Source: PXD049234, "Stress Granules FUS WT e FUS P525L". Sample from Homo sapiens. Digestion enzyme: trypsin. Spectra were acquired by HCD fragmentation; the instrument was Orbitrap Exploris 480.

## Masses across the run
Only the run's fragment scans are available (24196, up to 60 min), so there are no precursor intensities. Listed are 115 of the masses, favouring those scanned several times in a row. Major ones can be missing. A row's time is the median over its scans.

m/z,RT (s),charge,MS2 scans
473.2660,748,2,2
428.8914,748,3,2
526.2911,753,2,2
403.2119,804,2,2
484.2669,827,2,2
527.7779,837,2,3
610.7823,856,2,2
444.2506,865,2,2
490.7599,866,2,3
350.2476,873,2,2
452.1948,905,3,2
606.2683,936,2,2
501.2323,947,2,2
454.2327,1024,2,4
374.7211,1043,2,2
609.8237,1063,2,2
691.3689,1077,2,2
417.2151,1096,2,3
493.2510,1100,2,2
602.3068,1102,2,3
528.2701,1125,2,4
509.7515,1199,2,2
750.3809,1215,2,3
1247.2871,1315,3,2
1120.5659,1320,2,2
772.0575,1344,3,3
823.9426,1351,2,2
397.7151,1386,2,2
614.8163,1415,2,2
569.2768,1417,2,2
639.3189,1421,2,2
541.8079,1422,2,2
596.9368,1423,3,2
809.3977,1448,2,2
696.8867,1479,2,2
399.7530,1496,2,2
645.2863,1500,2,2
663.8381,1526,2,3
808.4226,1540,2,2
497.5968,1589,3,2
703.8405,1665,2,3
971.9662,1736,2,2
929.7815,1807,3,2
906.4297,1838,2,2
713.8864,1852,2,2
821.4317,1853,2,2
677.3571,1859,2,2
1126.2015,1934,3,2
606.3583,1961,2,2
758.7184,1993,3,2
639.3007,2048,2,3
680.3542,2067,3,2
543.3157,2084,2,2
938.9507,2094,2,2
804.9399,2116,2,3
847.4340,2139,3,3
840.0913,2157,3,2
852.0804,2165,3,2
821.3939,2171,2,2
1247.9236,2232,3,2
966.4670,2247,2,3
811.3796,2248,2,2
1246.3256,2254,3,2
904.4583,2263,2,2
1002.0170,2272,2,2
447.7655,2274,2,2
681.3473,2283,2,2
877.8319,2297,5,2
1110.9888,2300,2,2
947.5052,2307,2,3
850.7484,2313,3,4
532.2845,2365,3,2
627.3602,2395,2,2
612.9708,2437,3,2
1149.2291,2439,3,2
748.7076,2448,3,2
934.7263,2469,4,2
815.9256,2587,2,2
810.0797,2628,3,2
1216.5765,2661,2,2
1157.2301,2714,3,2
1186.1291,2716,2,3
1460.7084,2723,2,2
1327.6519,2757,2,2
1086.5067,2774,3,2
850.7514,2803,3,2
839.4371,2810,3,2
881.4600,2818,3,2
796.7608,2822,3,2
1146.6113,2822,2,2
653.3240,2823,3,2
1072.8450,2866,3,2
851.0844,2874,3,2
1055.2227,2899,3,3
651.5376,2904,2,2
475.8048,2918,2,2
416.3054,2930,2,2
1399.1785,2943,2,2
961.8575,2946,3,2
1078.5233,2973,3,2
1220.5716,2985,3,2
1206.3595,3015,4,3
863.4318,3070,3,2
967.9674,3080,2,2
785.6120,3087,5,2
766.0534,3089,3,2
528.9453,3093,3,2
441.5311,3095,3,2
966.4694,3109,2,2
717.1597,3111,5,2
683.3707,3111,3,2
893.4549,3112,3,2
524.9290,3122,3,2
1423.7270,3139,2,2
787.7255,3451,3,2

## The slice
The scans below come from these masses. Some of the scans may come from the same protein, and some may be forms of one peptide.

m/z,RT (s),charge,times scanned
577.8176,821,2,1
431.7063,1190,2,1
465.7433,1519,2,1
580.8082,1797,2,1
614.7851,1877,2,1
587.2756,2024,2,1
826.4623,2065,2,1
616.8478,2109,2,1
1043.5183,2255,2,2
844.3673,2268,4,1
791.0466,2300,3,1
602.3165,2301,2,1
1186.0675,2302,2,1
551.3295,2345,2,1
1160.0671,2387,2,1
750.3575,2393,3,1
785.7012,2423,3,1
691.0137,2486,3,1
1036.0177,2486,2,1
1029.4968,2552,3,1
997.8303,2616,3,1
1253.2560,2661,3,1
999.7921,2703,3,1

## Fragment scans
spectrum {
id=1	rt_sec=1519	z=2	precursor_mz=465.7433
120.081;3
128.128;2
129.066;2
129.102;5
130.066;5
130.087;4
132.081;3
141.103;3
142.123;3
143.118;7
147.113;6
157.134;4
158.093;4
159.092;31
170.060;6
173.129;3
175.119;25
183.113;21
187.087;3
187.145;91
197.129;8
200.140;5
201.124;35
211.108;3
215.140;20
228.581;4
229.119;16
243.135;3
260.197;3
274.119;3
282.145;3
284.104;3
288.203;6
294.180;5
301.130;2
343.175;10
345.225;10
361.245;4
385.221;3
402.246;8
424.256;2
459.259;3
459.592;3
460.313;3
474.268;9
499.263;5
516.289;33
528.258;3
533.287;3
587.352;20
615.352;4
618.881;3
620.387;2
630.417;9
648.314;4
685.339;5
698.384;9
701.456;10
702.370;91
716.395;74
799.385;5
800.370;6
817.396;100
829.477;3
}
Labelled peaks: 817.396 y6, 702.370 y5, 201.124 a2, 516.289 y4, 159.092 imm W, 175.119 y1, 229.119 b2, 343.175 y5-NH3^2, 402.246 y3, 800.370 y6-NH3, 288.203 y2, 499.263 y4-NH3, 685.339 y5-NH3, 799.385 y6-H2O, 158.093 y1-NH3, 385.221 y3-NH3, 211.108 b2-H2O, 528.258 internal-WNNI, 301.130 internal-WN
Peptide candidates:
1. IDWNNIR [firm, 99%]

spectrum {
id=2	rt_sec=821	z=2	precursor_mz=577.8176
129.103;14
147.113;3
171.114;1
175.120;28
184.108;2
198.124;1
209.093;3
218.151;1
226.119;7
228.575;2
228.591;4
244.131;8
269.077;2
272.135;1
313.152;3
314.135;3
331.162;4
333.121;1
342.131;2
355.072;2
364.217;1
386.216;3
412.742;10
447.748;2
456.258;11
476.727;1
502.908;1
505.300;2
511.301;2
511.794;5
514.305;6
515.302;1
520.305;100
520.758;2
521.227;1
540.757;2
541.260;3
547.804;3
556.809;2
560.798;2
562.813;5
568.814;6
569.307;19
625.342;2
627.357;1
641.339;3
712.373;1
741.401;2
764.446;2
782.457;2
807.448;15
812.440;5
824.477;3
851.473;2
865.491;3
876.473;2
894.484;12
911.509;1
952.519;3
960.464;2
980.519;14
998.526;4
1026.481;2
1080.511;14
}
Labelled peaks: 520.305 y9^2, 175.120 y1, 569.307 precursor-NH3^2, 807.448 y7-NH3, 980.519 b9, 894.484 y8-NH3, 456.258 y8^2, 412.742 y7^2, 244.131 b2, 226.119 b2-H2O, 514.305 y4, 568.814 precursor-H2O^2, 511.794 y9-NH3^2, 331.162 b3, 314.135 b3-NH3, 824.477 y7, 641.339 b6, 952.519 a9, 313.152 b3-H2O, 851.473 b8, 511.301 y9-H2O^2, 447.748 y8-NH3^2, 911.509 y8, 364.217 y6^2
Peptide candidates:
1. DKSPGRPLER [firm, 99%]

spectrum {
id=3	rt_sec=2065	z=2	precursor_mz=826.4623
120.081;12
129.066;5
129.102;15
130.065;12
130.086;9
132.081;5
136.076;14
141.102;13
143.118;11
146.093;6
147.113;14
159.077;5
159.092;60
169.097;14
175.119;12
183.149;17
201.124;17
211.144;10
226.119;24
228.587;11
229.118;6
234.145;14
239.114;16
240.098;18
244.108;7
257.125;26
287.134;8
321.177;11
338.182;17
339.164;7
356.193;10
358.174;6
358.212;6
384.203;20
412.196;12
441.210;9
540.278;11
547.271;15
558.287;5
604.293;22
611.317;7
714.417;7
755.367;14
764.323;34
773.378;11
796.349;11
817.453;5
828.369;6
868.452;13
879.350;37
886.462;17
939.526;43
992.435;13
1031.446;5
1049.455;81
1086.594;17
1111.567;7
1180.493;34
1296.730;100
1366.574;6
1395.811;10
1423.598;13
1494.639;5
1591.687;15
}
Labelled peaks: 1296.730 y11, 939.526 y8, 257.125 b2, 240.098 b2-NH3, 338.182 b3-H2O, 1086.594 y9, 239.114 b2-H2O, 175.119 y1, 120.081 imm F, 1395.811 y12, 356.193 b3, 714.417 y6, 339.164 b3-NH3, 358.212 internal-PIF, 817.453 precursor-H2O^2
Peptide candidates:
1. QQVPIFPQPLITDR [good, 90%]

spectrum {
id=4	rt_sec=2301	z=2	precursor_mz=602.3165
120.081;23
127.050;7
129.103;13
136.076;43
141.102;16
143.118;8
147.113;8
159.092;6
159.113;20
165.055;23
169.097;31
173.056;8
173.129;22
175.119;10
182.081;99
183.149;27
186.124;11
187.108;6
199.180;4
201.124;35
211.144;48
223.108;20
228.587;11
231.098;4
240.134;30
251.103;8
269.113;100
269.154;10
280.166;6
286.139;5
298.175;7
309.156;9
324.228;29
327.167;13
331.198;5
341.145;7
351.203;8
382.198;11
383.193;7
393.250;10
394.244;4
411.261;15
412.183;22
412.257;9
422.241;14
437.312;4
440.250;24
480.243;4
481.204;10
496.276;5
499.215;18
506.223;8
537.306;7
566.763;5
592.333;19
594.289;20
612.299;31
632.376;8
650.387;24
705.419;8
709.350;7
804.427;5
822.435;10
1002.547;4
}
Labelled peaks: 269.113 y2, 182.081 y1, 211.144 internal-LP, 136.076 imm Y, 201.124 internal-SL, 169.097 internal-PA, 612.299 b7, 240.134 internal-PAA, 324.228 internal-LPI, 183.149 internal-LP-CO, 440.250 internal-PAASL, 412.183 b5, 173.129 internal-SL-CO, 594.289 b7-H2O, 592.333 y5, 499.215 b6, 141.102 internal-PA-CO, 411.261 internal-SLPI, 327.167 internal-PAAS, 382.198 y3, 822.435 b9, 481.204 b6-H2O, 705.419 y6, 251.103 y2-H2O, 173.056 b2, 298.175 internal-SLP, 537.306 internal-PAASLP, 341.145 b4, 709.350 b8, 280.166 internal-SLP-H2O, 804.427 b9-H2O, 437.312 internal-LPII
Peptide candidates:
1. GDPAASLPIISY [firm, 99%]

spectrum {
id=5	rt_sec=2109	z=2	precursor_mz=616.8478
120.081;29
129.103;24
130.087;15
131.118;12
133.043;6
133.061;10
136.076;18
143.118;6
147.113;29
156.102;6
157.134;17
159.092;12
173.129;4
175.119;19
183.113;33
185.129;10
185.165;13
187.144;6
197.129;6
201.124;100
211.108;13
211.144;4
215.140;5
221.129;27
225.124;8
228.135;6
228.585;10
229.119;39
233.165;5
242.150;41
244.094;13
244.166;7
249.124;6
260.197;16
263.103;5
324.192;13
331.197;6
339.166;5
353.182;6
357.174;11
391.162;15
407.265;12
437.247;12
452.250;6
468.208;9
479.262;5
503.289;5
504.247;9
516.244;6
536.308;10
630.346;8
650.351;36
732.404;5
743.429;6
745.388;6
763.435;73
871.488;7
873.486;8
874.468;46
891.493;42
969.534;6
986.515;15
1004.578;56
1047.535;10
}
Labelled peaks: 201.124 a2, 763.435 y6, 1004.578 y8, 874.468 y7-NH3, 891.493 y7, 242.150 internal-LQ, 229.119 b2, 650.351 y5, 120.081 imm F, 147.113 y1, 129.103 y1-H2O, 260.197 y2, 130.087 y1-NH3, 391.162 internal-NEF, 244.094 internal-NE, 324.192 b3-H2O, 211.108 b2-H2O, 407.265 y3, 437.247 y7-H2O^2, 357.174 internal-LNE, 536.308 y4, 504.247 internal-LNEF, 873.486 y7-H2O, 452.250 b4-H2O, 228.135 internal-LN, 339.166 internal-LNE-H2O
Peptide candidates:
1. EVLQLNEFLK [firm, 99%]

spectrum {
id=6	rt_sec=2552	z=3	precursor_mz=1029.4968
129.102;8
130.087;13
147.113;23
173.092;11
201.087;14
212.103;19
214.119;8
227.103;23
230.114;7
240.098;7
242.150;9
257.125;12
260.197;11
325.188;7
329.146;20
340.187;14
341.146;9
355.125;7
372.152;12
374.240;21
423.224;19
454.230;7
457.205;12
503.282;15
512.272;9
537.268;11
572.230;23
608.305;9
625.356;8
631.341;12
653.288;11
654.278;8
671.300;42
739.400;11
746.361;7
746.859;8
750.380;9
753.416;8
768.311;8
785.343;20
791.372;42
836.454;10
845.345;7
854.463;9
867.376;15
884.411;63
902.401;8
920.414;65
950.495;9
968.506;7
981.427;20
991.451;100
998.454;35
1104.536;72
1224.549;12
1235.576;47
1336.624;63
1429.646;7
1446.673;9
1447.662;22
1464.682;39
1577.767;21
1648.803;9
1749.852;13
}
Labelled peaks: 991.451 y8, 1104.536 y9, 920.414 y7, 884.411 b8, 1336.624 y11, 1235.576 y10, 671.300 b6, 791.372 y6, 1464.682 y12, 998.454 b9, 227.103 internal-PE, 147.113 y1, 572.230 b5, 1447.662 y12-NH3, 1577.767 y13, 374.240 y3, 981.427 b9-NH3, 785.343 b7, 329.146 b3, 212.103 internal-NP, 503.282 y4, 201.087 b2, 340.187 internal-PEI, 1749.852 y15, 130.087 y1-NH3, 257.125 internal-QQ, 1224.549 b11, 457.205 b4, 631.341 y5, 372.152 internal-QQD, 173.092 a2, 260.197 y2, 653.288 b6-H2O, 341.146 internal-NPE, 242.150 internal-LQ, 1648.803 y14, 1446.673 y12-H2O, 512.272 internal-PEITA, 625.356 internal-PEITAL, 654.278 b6-NH3, 902.401 y7-H2O, 214.119 internal-VN, 768.311 b7-NH3, 129.102 y1-H2O, 454.230 internal-NPEI, 230.114 internal-QT
Peptide candidates:
1. AEQQDVNVNPEITALQTMLAEC[Carbamidomethyl]QENLK [firm, 99%]

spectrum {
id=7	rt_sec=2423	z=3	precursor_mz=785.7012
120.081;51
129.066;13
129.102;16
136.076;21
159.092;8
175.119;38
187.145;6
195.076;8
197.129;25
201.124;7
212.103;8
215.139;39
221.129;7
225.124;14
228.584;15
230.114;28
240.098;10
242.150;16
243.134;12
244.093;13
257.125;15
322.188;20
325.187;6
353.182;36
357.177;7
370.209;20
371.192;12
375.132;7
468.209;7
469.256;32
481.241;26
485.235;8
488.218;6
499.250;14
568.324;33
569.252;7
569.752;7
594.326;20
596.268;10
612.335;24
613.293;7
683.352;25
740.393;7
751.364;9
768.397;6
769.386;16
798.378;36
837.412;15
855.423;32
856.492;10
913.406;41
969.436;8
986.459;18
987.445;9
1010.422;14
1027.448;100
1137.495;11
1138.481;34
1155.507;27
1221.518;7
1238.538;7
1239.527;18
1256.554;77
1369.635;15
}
Labelled peaks: 1027.448 y8, 1256.554 y10, 120.081 imm F, 913.406 y7, 215.139 a2, 175.119 y1, 353.182 b3-H2O, 798.378 y6, 1138.481 y9-NH3, 568.324 y4, 469.256 y3, 855.423 b7, 230.114 internal-TQ, 1155.507 y9, 481.241 b4-H2O, 683.352 y5, 612.335 b5, 322.188 y2, 370.209 internal-IQQ, 594.326 b5-H2O, 986.459 b8, 1239.527 y10-NH3, 242.150 internal-IQ, 1369.635 y11, 257.125 internal-QQ, 837.412 b7-H2O, 499.250 b4, 1010.422 y8-NH3, 225.124 b2-H2O, 244.093 internal-QD, 371.192 b3, 243.134 b2, 1137.495 y9-H2O, 212.103 internal-TQ-H2O, 969.436 b8-NH3, 485.235 internal-QLQD, 357.177 internal-LQD, 569.752 y9-H2O^2+i, 569.252 y9-H2O^2, 375.132 internal-QDM, 1238.538 y10-H2O, 740.393 b6, 488.218 internal-LQDM
Peptide candidates:
1. EIQQLQDMITQNDDDVFFR [firm, 99%]

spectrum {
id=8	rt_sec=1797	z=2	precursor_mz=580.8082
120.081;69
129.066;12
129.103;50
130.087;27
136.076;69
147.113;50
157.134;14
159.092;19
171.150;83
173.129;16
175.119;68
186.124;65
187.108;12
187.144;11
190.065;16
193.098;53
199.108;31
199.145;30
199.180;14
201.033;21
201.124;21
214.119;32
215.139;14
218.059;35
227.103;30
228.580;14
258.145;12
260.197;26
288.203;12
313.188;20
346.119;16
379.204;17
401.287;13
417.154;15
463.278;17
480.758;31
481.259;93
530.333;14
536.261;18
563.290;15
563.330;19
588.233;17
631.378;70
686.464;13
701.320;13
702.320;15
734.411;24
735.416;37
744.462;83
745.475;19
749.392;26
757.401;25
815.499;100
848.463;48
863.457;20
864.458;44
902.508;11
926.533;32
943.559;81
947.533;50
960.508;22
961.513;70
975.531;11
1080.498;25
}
Labelled peaks: 815.499 y7, 744.462 y6, 943.559 y8, 631.378 y5, 175.119 y1, 218.059 b2, 926.533 y8-NH3, 313.188 internal-QAL, 463.278 y8-H2O^2, 346.119 b3, 190.065 a2, 417.154 b4, 530.333 y4, 401.287 y3, 288.203 y2
Peptide candidates:
1. GC[Carbamidomethyl]QALTELLR [firm, 99%]

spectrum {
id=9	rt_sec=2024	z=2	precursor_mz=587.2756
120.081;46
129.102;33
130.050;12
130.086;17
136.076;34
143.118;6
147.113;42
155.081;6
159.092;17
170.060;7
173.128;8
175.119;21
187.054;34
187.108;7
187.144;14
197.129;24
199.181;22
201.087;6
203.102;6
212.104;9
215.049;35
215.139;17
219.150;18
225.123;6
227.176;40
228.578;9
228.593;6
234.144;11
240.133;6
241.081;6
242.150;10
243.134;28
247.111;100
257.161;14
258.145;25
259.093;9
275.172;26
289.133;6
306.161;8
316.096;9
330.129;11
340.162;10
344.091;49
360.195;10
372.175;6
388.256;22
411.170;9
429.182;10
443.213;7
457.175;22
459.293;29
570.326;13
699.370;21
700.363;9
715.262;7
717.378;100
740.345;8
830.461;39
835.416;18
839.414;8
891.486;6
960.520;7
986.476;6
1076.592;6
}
Labelled peaks: 717.378 y6, 344.091 b3, 147.113 y1, 830.461 y7, 215.049 b2, 187.054 a2, 129.102 y1-H2O, 459.293 y4, 243.134 internal-EL, 275.172 y2, 258.145 y2-NH3, 388.256 y3, 457.175 b4, 699.370 y6-H2O, 215.139 internal-EL-CO, 130.086 y1-NH3, 257.161 y2-H2O, 570.326 y5-H2O, 330.129 internal-EEA, 242.150 internal-LQ, 429.182 a4, 316.096 a3, 259.093 internal-EE, 443.213 internal-AELE, 715.262 b6, 201.087 internal-AE, 225.123 internal-EL-H2O, 372.175 internal-ELE, 241.081 internal-EE-H2O
Peptide candidates:
1. C[Pyro-carbamidomethyl]AELEEALQK [fair, 75%]

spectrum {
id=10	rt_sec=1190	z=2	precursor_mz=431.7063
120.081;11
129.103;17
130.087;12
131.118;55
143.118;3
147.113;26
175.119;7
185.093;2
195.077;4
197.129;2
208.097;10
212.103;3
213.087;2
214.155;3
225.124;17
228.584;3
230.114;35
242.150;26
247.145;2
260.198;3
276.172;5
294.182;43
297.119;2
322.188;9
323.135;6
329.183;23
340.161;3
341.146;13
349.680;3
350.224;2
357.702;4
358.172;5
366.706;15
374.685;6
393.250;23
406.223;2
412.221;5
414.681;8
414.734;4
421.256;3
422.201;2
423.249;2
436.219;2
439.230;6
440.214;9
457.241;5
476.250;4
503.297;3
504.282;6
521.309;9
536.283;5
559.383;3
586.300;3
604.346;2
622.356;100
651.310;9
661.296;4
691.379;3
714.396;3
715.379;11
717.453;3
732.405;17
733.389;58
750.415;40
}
Labelled peaks: 120.081 imm F, 651.310 y5, 322.188 y2, 175.119 y1, 374.685 y6^2, 536.283 y4, 195.077 b2-NH3, 421.256 y3, 212.103 b2
Peptide candidates:
1. NPDDVFR [good, 90%]

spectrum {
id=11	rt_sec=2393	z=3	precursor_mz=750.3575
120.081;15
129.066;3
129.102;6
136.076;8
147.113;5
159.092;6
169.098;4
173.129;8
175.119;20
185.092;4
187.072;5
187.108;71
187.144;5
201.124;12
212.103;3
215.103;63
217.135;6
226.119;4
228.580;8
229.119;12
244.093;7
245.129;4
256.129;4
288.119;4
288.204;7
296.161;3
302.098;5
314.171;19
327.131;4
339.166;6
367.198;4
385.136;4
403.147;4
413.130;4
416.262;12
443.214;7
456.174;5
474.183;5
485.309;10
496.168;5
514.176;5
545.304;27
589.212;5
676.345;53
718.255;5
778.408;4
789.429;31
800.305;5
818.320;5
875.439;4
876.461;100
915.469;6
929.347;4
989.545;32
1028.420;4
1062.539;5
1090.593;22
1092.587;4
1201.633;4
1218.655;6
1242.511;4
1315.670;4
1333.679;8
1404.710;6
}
Labelled peaks: 876.461 y7, 187.108 a2, 215.103 b2, 676.345 y5, 989.545 y8, 789.429 y6, 545.304 y4, 1090.593 y9, 175.119 y1, 314.171 b3, 416.262 y3, 229.119 internal-VE, 201.124 internal-LS, 173.129 internal-LS-CO, 1333.679 y11, 288.204 y2, 443.214 b4, 244.093 internal-DQ, 1218.655 y10, 1404.710 y12, 302.098 internal-EN[Deamidated]G, 187.072 internal-GE, 403.147 internal-N[Deamidated]GET, 1315.670 y11-H2O, 1201.633 y10-NH3, 288.119 internal-GET, 1242.511 b12-H2O, 296.161 b3-H2O
Peptide candidates:
1. DVVEN[Deamidated]GETADQTLSLMEQLR [good, 95%]

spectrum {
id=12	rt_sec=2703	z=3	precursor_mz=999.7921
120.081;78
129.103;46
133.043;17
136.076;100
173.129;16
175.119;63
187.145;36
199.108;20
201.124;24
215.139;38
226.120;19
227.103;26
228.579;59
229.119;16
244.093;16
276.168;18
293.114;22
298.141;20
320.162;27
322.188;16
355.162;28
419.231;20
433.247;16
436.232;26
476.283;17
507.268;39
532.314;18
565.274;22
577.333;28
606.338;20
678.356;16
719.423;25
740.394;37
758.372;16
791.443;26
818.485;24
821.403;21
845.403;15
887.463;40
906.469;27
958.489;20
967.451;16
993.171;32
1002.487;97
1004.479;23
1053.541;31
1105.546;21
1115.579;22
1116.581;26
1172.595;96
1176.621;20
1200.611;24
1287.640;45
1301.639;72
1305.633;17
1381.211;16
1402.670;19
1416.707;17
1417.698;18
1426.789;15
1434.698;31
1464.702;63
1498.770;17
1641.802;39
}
Labelled peaks: 136.076 imm Y, 120.081 imm F, 175.119 y1, 1287.640 y10, 1641.802 y13, 1053.541 y8, 355.162 internal-PEQ, 906.469 y7, 791.443 y6, 1200.611 y9, 565.274 y4, 293.114 b2, 821.403 y13^2, 226.120 y3^2, 322.188 y2, 678.356 y5
Peptide candidates:
1. EYGSTSSIDVQGMPEQSFFDILNEFR via the M+1 peak [good, 90%]

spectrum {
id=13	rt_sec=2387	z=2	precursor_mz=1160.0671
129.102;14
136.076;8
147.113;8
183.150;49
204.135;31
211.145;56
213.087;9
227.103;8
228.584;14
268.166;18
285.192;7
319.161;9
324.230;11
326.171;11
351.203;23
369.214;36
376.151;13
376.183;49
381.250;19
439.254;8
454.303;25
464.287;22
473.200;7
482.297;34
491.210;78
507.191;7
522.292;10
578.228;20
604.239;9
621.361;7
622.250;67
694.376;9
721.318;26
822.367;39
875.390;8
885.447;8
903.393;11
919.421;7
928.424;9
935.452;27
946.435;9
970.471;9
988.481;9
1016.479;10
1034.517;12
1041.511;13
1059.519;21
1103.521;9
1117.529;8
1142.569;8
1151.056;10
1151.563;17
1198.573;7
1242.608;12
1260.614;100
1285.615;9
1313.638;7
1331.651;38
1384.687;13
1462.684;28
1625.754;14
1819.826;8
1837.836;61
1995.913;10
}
Labelled peaks: 1260.614 y12, 491.210 y5, 622.250 y6, 1837.836 y17, 211.145 b2, 183.150 a2, 376.183 y4, 822.367 y8, 1331.651 y13, 369.214 internal-PIGT, 482.297 b5, 204.135 y2, 1462.684 y14, 935.452 y9, 721.318 y7, 454.303 a5, 464.287 b5-H2O, 1059.519 b10, 578.228 internal-PDYMA, 381.250 b4, 268.166 internal-PIG, 1151.563 precursor-NH3^2, 1625.754 y15, 129.102 y1-H2O, 376.151 internal-PDY, 1041.511 b10-H2O, 1384.687 b13, 1034.517 y10, 1242.608 y12-H2O, 324.230 b3, 326.171 internal-PEV, 1151.056 precursor-H2O^2, 1995.913 y19, 604.239 y6-H2O, 1103.521 y21^2, 319.161 y3, 213.087 internal-PD, 694.376 b7, 1285.615 b12, 988.481 b9, 970.471 b9-H2O, 227.103 internal-PE, 439.254 internal-PEVL, 136.076 imm Y, 1819.826 y17-H2O, 147.113 y1, 473.200 y5-H2O, 919.421 y17^2, 507.191 internal-PDYM, 1313.638 y13-H2O
Peptide candidates:
1. LPIGTPDYMAPEVLTVMN[Deamidated]GDGK [firm, 99%]

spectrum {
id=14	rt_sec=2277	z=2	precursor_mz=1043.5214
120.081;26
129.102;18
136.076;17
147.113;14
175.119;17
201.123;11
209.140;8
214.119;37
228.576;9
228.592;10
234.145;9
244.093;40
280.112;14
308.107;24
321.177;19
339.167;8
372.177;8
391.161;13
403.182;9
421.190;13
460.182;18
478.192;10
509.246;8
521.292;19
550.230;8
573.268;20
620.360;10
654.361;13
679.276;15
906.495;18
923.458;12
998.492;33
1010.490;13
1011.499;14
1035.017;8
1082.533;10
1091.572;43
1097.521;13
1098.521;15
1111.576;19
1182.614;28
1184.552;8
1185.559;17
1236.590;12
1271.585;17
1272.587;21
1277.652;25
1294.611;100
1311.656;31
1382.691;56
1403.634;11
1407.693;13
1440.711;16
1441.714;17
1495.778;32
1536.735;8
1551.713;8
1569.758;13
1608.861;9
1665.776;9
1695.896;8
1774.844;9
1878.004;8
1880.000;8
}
Labelled peaks: 1382.691 y12, 244.093 b2, 998.492 y8, 1495.778 y13, 1311.656 y11, 1182.614 y10, 120.081 imm F, 573.268 b5-H2O, 1111.576 y9, 460.182 b4-H2O, 129.102 y1-H2O, 147.113 y1, 1569.758 b14, 391.161 b3, 654.361 y5, 201.123 internal-SL, 478.192 b4, 1608.861 y14, 1695.896 y15, 1035.017 precursor-NH3^2
Peptide candidates:
1. DQFSLLAEAISQEHQELK [firm, 99%]
Looks chimeric with: C[Carbamidomethyl]FIEEIPDETMVIGNYR/2 at m/z 1043.48, with 175.119 y1, 308.107 b2, 421.190 b3, 509.246 y4, 550.230 b4, 679.276 b5, 1082.533 y9, 1294.611 y11, 1407.693 y12, 1536.735 y13, 1665.776 y14

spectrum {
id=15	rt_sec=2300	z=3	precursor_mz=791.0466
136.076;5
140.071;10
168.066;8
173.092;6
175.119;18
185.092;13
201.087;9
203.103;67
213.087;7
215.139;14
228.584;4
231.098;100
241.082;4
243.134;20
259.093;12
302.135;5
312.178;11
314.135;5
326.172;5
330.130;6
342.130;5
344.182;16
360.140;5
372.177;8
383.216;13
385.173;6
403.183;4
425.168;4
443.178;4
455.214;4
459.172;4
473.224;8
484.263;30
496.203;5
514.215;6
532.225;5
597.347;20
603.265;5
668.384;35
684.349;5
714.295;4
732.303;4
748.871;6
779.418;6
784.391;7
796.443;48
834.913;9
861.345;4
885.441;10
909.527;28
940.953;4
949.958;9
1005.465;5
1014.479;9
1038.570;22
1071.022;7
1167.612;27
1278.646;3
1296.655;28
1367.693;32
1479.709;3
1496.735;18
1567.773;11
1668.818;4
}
Labelled peaks: 231.098 b2, 203.103 a2, 796.443 y7, 668.384 y6, 1367.693 y12, 484.263 y4, 909.527 y8, 1296.655 y11, 1167.612 y10, 1038.570 y9, 243.134 internal-EL, 597.347 y5, 175.119 y1, 1496.735 y13, 344.182 b3, 215.139 internal-LT, 383.216 y3, 259.093 internal-EE, 312.178 y2, 1567.773 y14, 885.441 y16^2, 834.913 y15^2, 949.958 y17^2, 1014.479 y18^2, 201.087 internal-AE, 372.177 internal-ELE, 473.224 b4, 1071.022 y19^2, 784.391 y14^2, 213.087 b2-H2O, 173.092 internal-TA, 748.871 y13^2, 779.418 y7-NH3, 330.130 internal-EAE, 684.349 y12^2, 342.130 internal-EET-H2O, 326.172 b3-H2O, 302.135 internal-TAE, 360.140 internal-EET, 403.183 internal-ETTA, 459.172 internal-EAEE, 241.082 internal-EE-H2O, 940.953 y17-H2O^2, 1668.818 y15, 455.214 b4-H2O, 1278.646 y11-H2O, 1479.709 y13-NH3
Peptide candidates:
1. TELEETTAEAEEEIQALTAHR [firm, 99%]

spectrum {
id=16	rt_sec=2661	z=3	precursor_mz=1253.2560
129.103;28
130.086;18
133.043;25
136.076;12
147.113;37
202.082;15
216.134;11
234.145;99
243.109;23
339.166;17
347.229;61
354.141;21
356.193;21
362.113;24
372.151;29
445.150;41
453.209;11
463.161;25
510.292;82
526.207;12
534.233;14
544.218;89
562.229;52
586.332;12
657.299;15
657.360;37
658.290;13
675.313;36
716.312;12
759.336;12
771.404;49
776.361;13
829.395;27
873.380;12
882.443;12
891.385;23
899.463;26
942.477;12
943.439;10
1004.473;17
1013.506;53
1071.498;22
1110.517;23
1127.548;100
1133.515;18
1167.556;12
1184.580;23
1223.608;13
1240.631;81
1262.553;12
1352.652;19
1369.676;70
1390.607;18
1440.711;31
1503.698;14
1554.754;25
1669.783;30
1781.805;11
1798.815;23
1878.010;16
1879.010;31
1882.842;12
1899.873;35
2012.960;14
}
Labelled peaks: 1127.548 y9, 234.145 y2, 544.218 b5-H2O, 510.292 y4, 1240.631 y10, 1369.676 y11, 347.229 y3, 1013.506 y8, 562.229 b5, 771.404 y6, 445.150 b4-H2O, 657.360 y5, 147.113 y1, 675.313 b6, 1899.873 y16, 1440.711 y12, 1669.783 y14, 129.103 y1-H2O, 899.463 y7, 133.043 imm C(cam), 1554.754 y13, 463.161 b4, 362.113 b3, 1110.517 y9-NH3, 1798.815 y15, 1184.580 y20^2, 243.109 internal-NQ, 891.385 b8, 356.193 internal-QLN, 1352.652 y11-NH3, 1390.607 b12, 1133.515 b10, 130.086 y1-NH3, 1004.473 b9, 657.299 b6-H2O, 202.082 b2, 534.233 a5, 1503.698 b13, 2012.960 y17, 1223.608 y10-NH3, 658.290 b6-NH3, 776.361 b7, 1882.842 y16-NH3, 882.443 y7-NH3, 873.380 b8-H2O, 136.076 imm Y, 759.336 b7-NH3, 1262.553 b11, 1781.805 y15-NH3, 216.134 y2-H2O
Peptide candidates:
1. NSC[Carbamidomethyl]TVITDLEEQLNQLTEDNAELNNQNFYLSK [firm, 99%]

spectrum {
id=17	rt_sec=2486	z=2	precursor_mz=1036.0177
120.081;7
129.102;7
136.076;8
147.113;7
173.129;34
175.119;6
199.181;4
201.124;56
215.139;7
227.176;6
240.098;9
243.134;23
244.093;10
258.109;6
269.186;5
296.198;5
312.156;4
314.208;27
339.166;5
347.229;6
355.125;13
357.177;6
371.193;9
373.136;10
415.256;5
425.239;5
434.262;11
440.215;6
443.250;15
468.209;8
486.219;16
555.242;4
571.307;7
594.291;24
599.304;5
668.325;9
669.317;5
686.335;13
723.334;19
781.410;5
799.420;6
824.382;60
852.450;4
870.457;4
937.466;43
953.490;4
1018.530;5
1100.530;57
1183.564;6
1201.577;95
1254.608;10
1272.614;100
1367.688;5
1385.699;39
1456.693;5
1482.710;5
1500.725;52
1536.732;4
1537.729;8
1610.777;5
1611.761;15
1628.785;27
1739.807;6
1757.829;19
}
Labelled peaks: 1272.614 y11, 1201.577 y10, 824.382 y7, 1100.530 y9, 201.124 b2, 1500.725 y13, 937.466 y8, 1385.699 y12, 173.129 a2, 314.208 b3, 1628.785 y14, 594.291 y5, 243.134 internal-LE, 1757.829 y15, 723.334 y6, 486.219 internal-LEQD, 1611.761 y14-NH3, 443.250 b4, 686.335 b6, 355.125 internal-EQD-H2O, 434.262 y4, 373.136 internal-EQD, 244.093 internal-QD, 1254.608 y11-H2O, 371.193 internal-LEQ, 668.325 b6-H2O, 240.098 internal-EQ-H2O, 136.076 imm Y, 147.113 y1, 215.139 internal-IT, 129.102 y1-H2O, 571.307 b5, 799.420 b7, 1739.807 y15-H2O, 347.229 y3, 227.176 internal-LL, 357.177 internal-QDL, 258.109 internal-EQ, 1183.564 y10-H2O, 425.239 b4-H2O, 1610.777 y14-H2O, 1482.710 y13-H2O, 296.198 b3-H2O, 415.256 a4, 1367.688 y12-H2O, 781.410 b7-H2O, 870.457 b8, 852.450 b8-H2O, 953.490 b9-H2O, 199.181 internal-LL-CO
Peptide candidates:
1. SLLEQDLATYITEC[Carbamidomethyl]SSLK [firm, 99%]

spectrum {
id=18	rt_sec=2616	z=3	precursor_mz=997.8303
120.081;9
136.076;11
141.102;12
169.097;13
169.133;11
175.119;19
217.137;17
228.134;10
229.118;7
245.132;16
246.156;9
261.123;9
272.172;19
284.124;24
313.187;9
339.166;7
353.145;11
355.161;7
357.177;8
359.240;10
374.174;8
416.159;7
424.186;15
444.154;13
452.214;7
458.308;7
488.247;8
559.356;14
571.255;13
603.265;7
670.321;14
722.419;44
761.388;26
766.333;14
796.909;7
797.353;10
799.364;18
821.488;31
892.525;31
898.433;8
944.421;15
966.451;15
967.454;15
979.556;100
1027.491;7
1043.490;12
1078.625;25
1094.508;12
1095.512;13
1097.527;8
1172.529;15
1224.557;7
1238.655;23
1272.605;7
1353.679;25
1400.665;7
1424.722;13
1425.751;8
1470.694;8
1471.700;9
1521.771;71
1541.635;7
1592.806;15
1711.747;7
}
Labelled peaks: 979.556 y9, 1521.771 y14, 722.419 y6, 821.488 y7, 892.525 y8, 761.388 y14^2, 1353.679 y12, 1078.625 y10, 284.124 internal-PAD, 1238.655 y11, 175.119 y1, 799.364 internal-PYYFVE, 217.137 a2, 245.132 b2, 1592.806 y15, 1172.529 b9, 944.421 b7, 424.186 internal-PYY, 559.356 y5, 670.321 internal-PYYFV, 571.255 internal-PYYF, 169.097 internal-AP, 1424.722 y13, 444.154 internal-PADC[Carbamidomethyl], 1043.490 b8, 141.102 internal-AP-CO, 136.076 imm Y, 359.240 y3, 797.353 b6, 228.134 internal-VQ, 261.123 internal-PY, 246.156 y2, 120.081 imm F, 1471.700 b12+i, 1470.694 b12, 357.177 internal-EVQ, 374.174 b3, 796.909 y15^2, 229.118 internal-VE, 339.166 internal-EVQ-H2O, 458.308 y4, 355.161 internal-APAD
Peptide candidates:
1. LMEPYYFVEVQAPADC[Carbamidomethyl]VSAVYTVLAR [firm, 99%]

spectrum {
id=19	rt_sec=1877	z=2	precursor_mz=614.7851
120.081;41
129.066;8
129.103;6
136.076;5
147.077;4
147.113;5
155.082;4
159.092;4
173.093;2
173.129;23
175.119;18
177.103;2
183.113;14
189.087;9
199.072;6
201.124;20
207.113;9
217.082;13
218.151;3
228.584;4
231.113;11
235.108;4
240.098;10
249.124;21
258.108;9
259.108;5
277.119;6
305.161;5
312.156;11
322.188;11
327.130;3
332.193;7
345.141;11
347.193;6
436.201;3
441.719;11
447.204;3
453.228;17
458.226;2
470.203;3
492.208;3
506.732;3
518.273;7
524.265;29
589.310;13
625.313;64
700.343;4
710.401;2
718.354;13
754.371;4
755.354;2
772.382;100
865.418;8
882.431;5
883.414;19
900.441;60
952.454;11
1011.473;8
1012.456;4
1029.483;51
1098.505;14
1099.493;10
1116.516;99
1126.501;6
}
Labelled peaks: 120.081 imm F, 249.124 a2, 201.124 y2-NH3, 589.310 y5, 718.354 y6, 952.454 y8, 865.418 y7, 332.193 y3, 518.273 y4, 129.103 y1-H2O, 277.119 b2, 147.113 y1, 259.108 b2-H2O, 159.092 imm W, 700.343 y6-H2O, 218.151 y2
Peptide candidates:
1. EFSFEAWNAK [firm, 99%]

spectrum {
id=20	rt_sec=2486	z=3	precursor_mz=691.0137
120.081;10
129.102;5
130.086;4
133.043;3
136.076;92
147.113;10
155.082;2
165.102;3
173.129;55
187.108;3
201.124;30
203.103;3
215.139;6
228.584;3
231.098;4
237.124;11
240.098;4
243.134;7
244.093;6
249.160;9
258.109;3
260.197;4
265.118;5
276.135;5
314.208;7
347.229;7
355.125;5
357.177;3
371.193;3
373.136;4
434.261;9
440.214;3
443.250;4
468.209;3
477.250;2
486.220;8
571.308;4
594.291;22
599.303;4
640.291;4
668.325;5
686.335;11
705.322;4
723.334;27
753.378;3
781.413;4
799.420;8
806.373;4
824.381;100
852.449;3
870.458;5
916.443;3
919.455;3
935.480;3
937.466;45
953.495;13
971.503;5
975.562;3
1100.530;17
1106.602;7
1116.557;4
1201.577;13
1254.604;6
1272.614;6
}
The same neutral mass as scan 17, in a different charge state and at about the same time. Recurring here: that scan's y4, y5, y6, y7, y8, y9, y10 and y11.
Labelled peaks: 824.381 y7, 136.076 imm Y, 173.129 a2, 937.466 y8, 201.124 b2, 723.334 y6, 594.291 y5, 1100.530 y9, 953.495 b9-H2O, 1201.577 y10, 686.335 b6, 237.124 internal-TY-CO, 147.113 y1, 434.261 y4, 799.420 b7, 486.220 internal-LEQD, 243.134 internal-LE, 347.229 y3, 314.208 b3, 215.139 internal-IT, 1254.604 y11-H2O, 1272.614 y11, 244.093 internal-QD, 129.102 y1-H2O, 355.125 internal-EQD-H2O, 668.325 b6-H2O, 870.458 b8, 971.503 b9, 265.118 internal-TY, 260.197 y2, 705.322 y6-H2O, 373.136 internal-EQD, 130.086 y1-NH3, 806.373 y7-H2O, 231.098 internal-TE, 443.250 b4, 571.308 b5, 1116.557 b10-H2O, 781.413 b7-H2O, 240.098 internal-EQ-H2O, 852.449 b8-H2O, 919.455 y8-H2O, 357.177 internal-QDL, 371.193 internal-LEQ, 133.043 imm C(cam), 203.103 internal-TE-CO, 258.109 internal-EQ
Peptide candidates:
1. SLLEQDLATYITEC[Carbamidomethyl]SSLK [firm, 99%]

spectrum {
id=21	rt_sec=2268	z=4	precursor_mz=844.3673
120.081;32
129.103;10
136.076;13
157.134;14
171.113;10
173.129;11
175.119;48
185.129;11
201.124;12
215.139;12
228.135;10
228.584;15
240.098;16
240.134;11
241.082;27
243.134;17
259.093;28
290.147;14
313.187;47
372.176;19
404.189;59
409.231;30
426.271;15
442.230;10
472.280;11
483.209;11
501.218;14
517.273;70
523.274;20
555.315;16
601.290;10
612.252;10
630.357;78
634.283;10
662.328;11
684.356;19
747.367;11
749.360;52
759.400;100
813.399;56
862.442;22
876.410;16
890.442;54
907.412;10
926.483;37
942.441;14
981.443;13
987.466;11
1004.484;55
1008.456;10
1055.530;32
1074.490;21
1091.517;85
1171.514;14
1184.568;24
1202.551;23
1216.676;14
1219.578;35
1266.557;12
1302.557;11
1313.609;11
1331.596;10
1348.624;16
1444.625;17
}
Labelled peaks: 175.119 y1, 120.081 imm F, 409.231 y3, 523.274 y4, 1444.625 y12, 876.410 b7, 136.076 imm Y, 1266.557 b10, 747.367 b6, 634.283 b5
Peptide candidates:
1. KNDEFIEFNEVSEDYASC[Carbamidomethyl]SDMDLLNPHR [good, 90%]
Looks chimeric with: IAQLEEELEEEQSNMELLNDR/3 at m/z 844.73, with 185.129 b2, 290.147 y2, 313.187 b3, 404.189 y3, 426.271 b4, 517.273 y4, 555.315 b5, 630.357 y5, 684.356 b6, 759.400 y6, 813.399 b7, 890.442 y7, 926.483 b8, 1004.484 y8, 1055.530 b9, 1091.517 y9, 1184.568 b10, 1219.578 y10, 1313.609 b11, 1348.624 y11

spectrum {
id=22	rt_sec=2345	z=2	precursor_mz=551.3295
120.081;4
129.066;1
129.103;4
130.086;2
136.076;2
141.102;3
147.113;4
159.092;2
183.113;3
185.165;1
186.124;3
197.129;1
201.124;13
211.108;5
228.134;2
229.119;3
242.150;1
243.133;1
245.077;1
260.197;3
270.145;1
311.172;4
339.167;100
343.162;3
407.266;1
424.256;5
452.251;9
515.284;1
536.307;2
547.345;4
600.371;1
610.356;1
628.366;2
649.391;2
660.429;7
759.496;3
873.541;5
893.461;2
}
Labelled peaks: 201.124 a2, 660.429 y6, 211.108 b2-H2O, 873.541 y8, 147.113 y1, 129.103 y1-H2O, 547.345 y5, 229.119 b2, 343.162 b3, 260.197 y2, 759.496 y7, 130.086 y1-NH3
Peptide candidates:
1. DLNVISSLLK [firm, 99%]

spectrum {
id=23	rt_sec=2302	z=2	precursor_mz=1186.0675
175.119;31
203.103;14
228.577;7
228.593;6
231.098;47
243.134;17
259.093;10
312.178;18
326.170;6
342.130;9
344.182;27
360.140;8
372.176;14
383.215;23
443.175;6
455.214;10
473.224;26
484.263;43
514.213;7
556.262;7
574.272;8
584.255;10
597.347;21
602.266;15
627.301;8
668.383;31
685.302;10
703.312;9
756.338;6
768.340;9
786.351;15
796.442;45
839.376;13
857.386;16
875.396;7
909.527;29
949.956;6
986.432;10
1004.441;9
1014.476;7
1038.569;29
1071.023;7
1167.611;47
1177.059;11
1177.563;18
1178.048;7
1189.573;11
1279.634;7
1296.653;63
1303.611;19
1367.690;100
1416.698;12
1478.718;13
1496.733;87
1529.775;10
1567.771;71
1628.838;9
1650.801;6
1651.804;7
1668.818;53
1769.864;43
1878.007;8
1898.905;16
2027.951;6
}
Same neutral mass as scan 15, at another charge and at about the same time. Shared peaks include scan 15's y11, y12, y13, y14, y15, y17^2, y18^2 and y19^2.
Labelled peaks: 1367.690 y12, 1496.733 y13, 1567.771 y14, 1296.653 y11, 1668.818 y15, 1167.611 y10, 231.098 b2, 796.442 y7, 484.263 y4, 1769.864 y16, 668.383 y6, 175.119 y1, 1038.569 y9, 909.527 y8, 344.182 b3, 473.224 b4, 383.215 y3, 597.347 y5, 312.178 y2, 1177.563 precursor-NH3^2, 243.134 internal-EL, 1898.905 y17, 857.386 b8-H2O, 786.351 b7-H2O, 602.266 b5, 372.176 internal-ELE, 203.103 a2, 1478.718 y13-H2O, 1177.059 precursor-H2O^2, 455.214 b4-H2O, 685.302 b6-H2O, 584.255 b5-H2O, 259.093 internal-EE, 986.432 b9-H2O, 703.312 b6, 1004.441 b9, 342.130 internal-EET-H2O, 360.140 internal-EET, 574.272 a5, 1014.476 y18^2, 1651.804 y15-NH3, 1279.634 y11-NH3, 875.396 b8, 1071.023 y19^2, 2027.951 y18, 326.170 b3-H2O, 949.956 y17^2, 1650.801 y15-H2O
Peptide candidates:
1. TELEETTAEAEEEIQALTAHR [firm, 99%]

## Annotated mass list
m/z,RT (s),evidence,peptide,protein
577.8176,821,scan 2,DKSPGRPLER,CIT
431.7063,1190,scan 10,NPDDVFR,DNAJB6
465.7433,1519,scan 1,IDWNNIR,CIT
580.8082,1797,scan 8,GC[Carbamidomethyl]QALTELLR,SIPA1L3
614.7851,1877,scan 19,EFSFEAWNAK,GTF2I
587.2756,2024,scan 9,C[Pyro-carbamidomethyl]AELEEALQK (uncertain),"CIT, if the peptide is right"
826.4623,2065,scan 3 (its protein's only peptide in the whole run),QQVPIFPQPLITDR,FASTK (rests on one peptide)
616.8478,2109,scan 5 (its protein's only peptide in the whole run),EVLQLNEFLK,CEP85L (rests on one peptide)
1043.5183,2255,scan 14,DQFSLLAEAISQEHQELK,CEP95
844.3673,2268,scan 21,KNDEFIEFNEVSEDYASC[Carbamidomethyl]SDMDLLNPHR,CEP44
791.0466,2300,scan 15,TELEETTAEAEEEIQALTAHR,CIT
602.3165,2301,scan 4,GDPAASLPIISY,CEP44
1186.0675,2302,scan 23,TELEETTAEAEEEIQALTAHR,CIT
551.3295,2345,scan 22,DLNVISSLLK,ARHGAP21 (or a close relative)
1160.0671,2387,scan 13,LPIGTPDYMAPEVLTVMN[Deamidated]GDGK,CIT
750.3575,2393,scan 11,DVVEN[Deamidated]GETADQTLSLMEQLR,QARS1
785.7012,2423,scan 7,EIQQLQDMITQNDDDVFFR,CEP95
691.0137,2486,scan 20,SLLEQDLATYITEC[Carbamidomethyl]SSLK,CIT
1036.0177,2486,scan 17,SLLEQDLATYITEC[Carbamidomethyl]SSLK,CIT
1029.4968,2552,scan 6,AEQQDVNVNPEITALQTMLAEC[Carbamidomethyl]QENLK,CEP44
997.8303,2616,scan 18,LMEPYYFVEVQAPADC[Carbamidomethyl]VSAVYTVLAR,EFTUD2
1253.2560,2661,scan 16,NSC[Carbamidomethyl]TVITDLEEQLNQLTEDNAELNNQNFYLSK,CIT
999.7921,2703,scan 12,EYGSTSSIDVQGMPEQSFFDILNEFR via the M+1 peak,SIPA1L3

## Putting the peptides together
- Scans 1, 2, 13, 15, 16, 17, 20 and 23: 6 peptides of Citron Rho-interacting kinase (CIT, O14578). These scans cover residues 256-277, 363-369, 501-518, 909-929, 941-972 and 1969-1978 of its 2027 residues. Scan 9 may belong here too.
- Scans 4, 6 and 21: 3 peptides of Centrosomal protein of 44 kDa (CEP44, Q9C0F1). These scans cover residues 34-45, 223-249 and 295-322 of its 390 residues.
- Scans 7 and 14: 2 peptides of Centrosomal protein of 95 kDa (CEP95, Q96GE4). These scans cover residues 738-755 and 779-797 of its 821 residues.
- Scans 8 and 12: 2 peptides of Signal-induced proliferation-associated 1-like protein 3 (SIPA1L3, O60292). These scans cover residues 201-226 and 234-243 of its 1781 residues.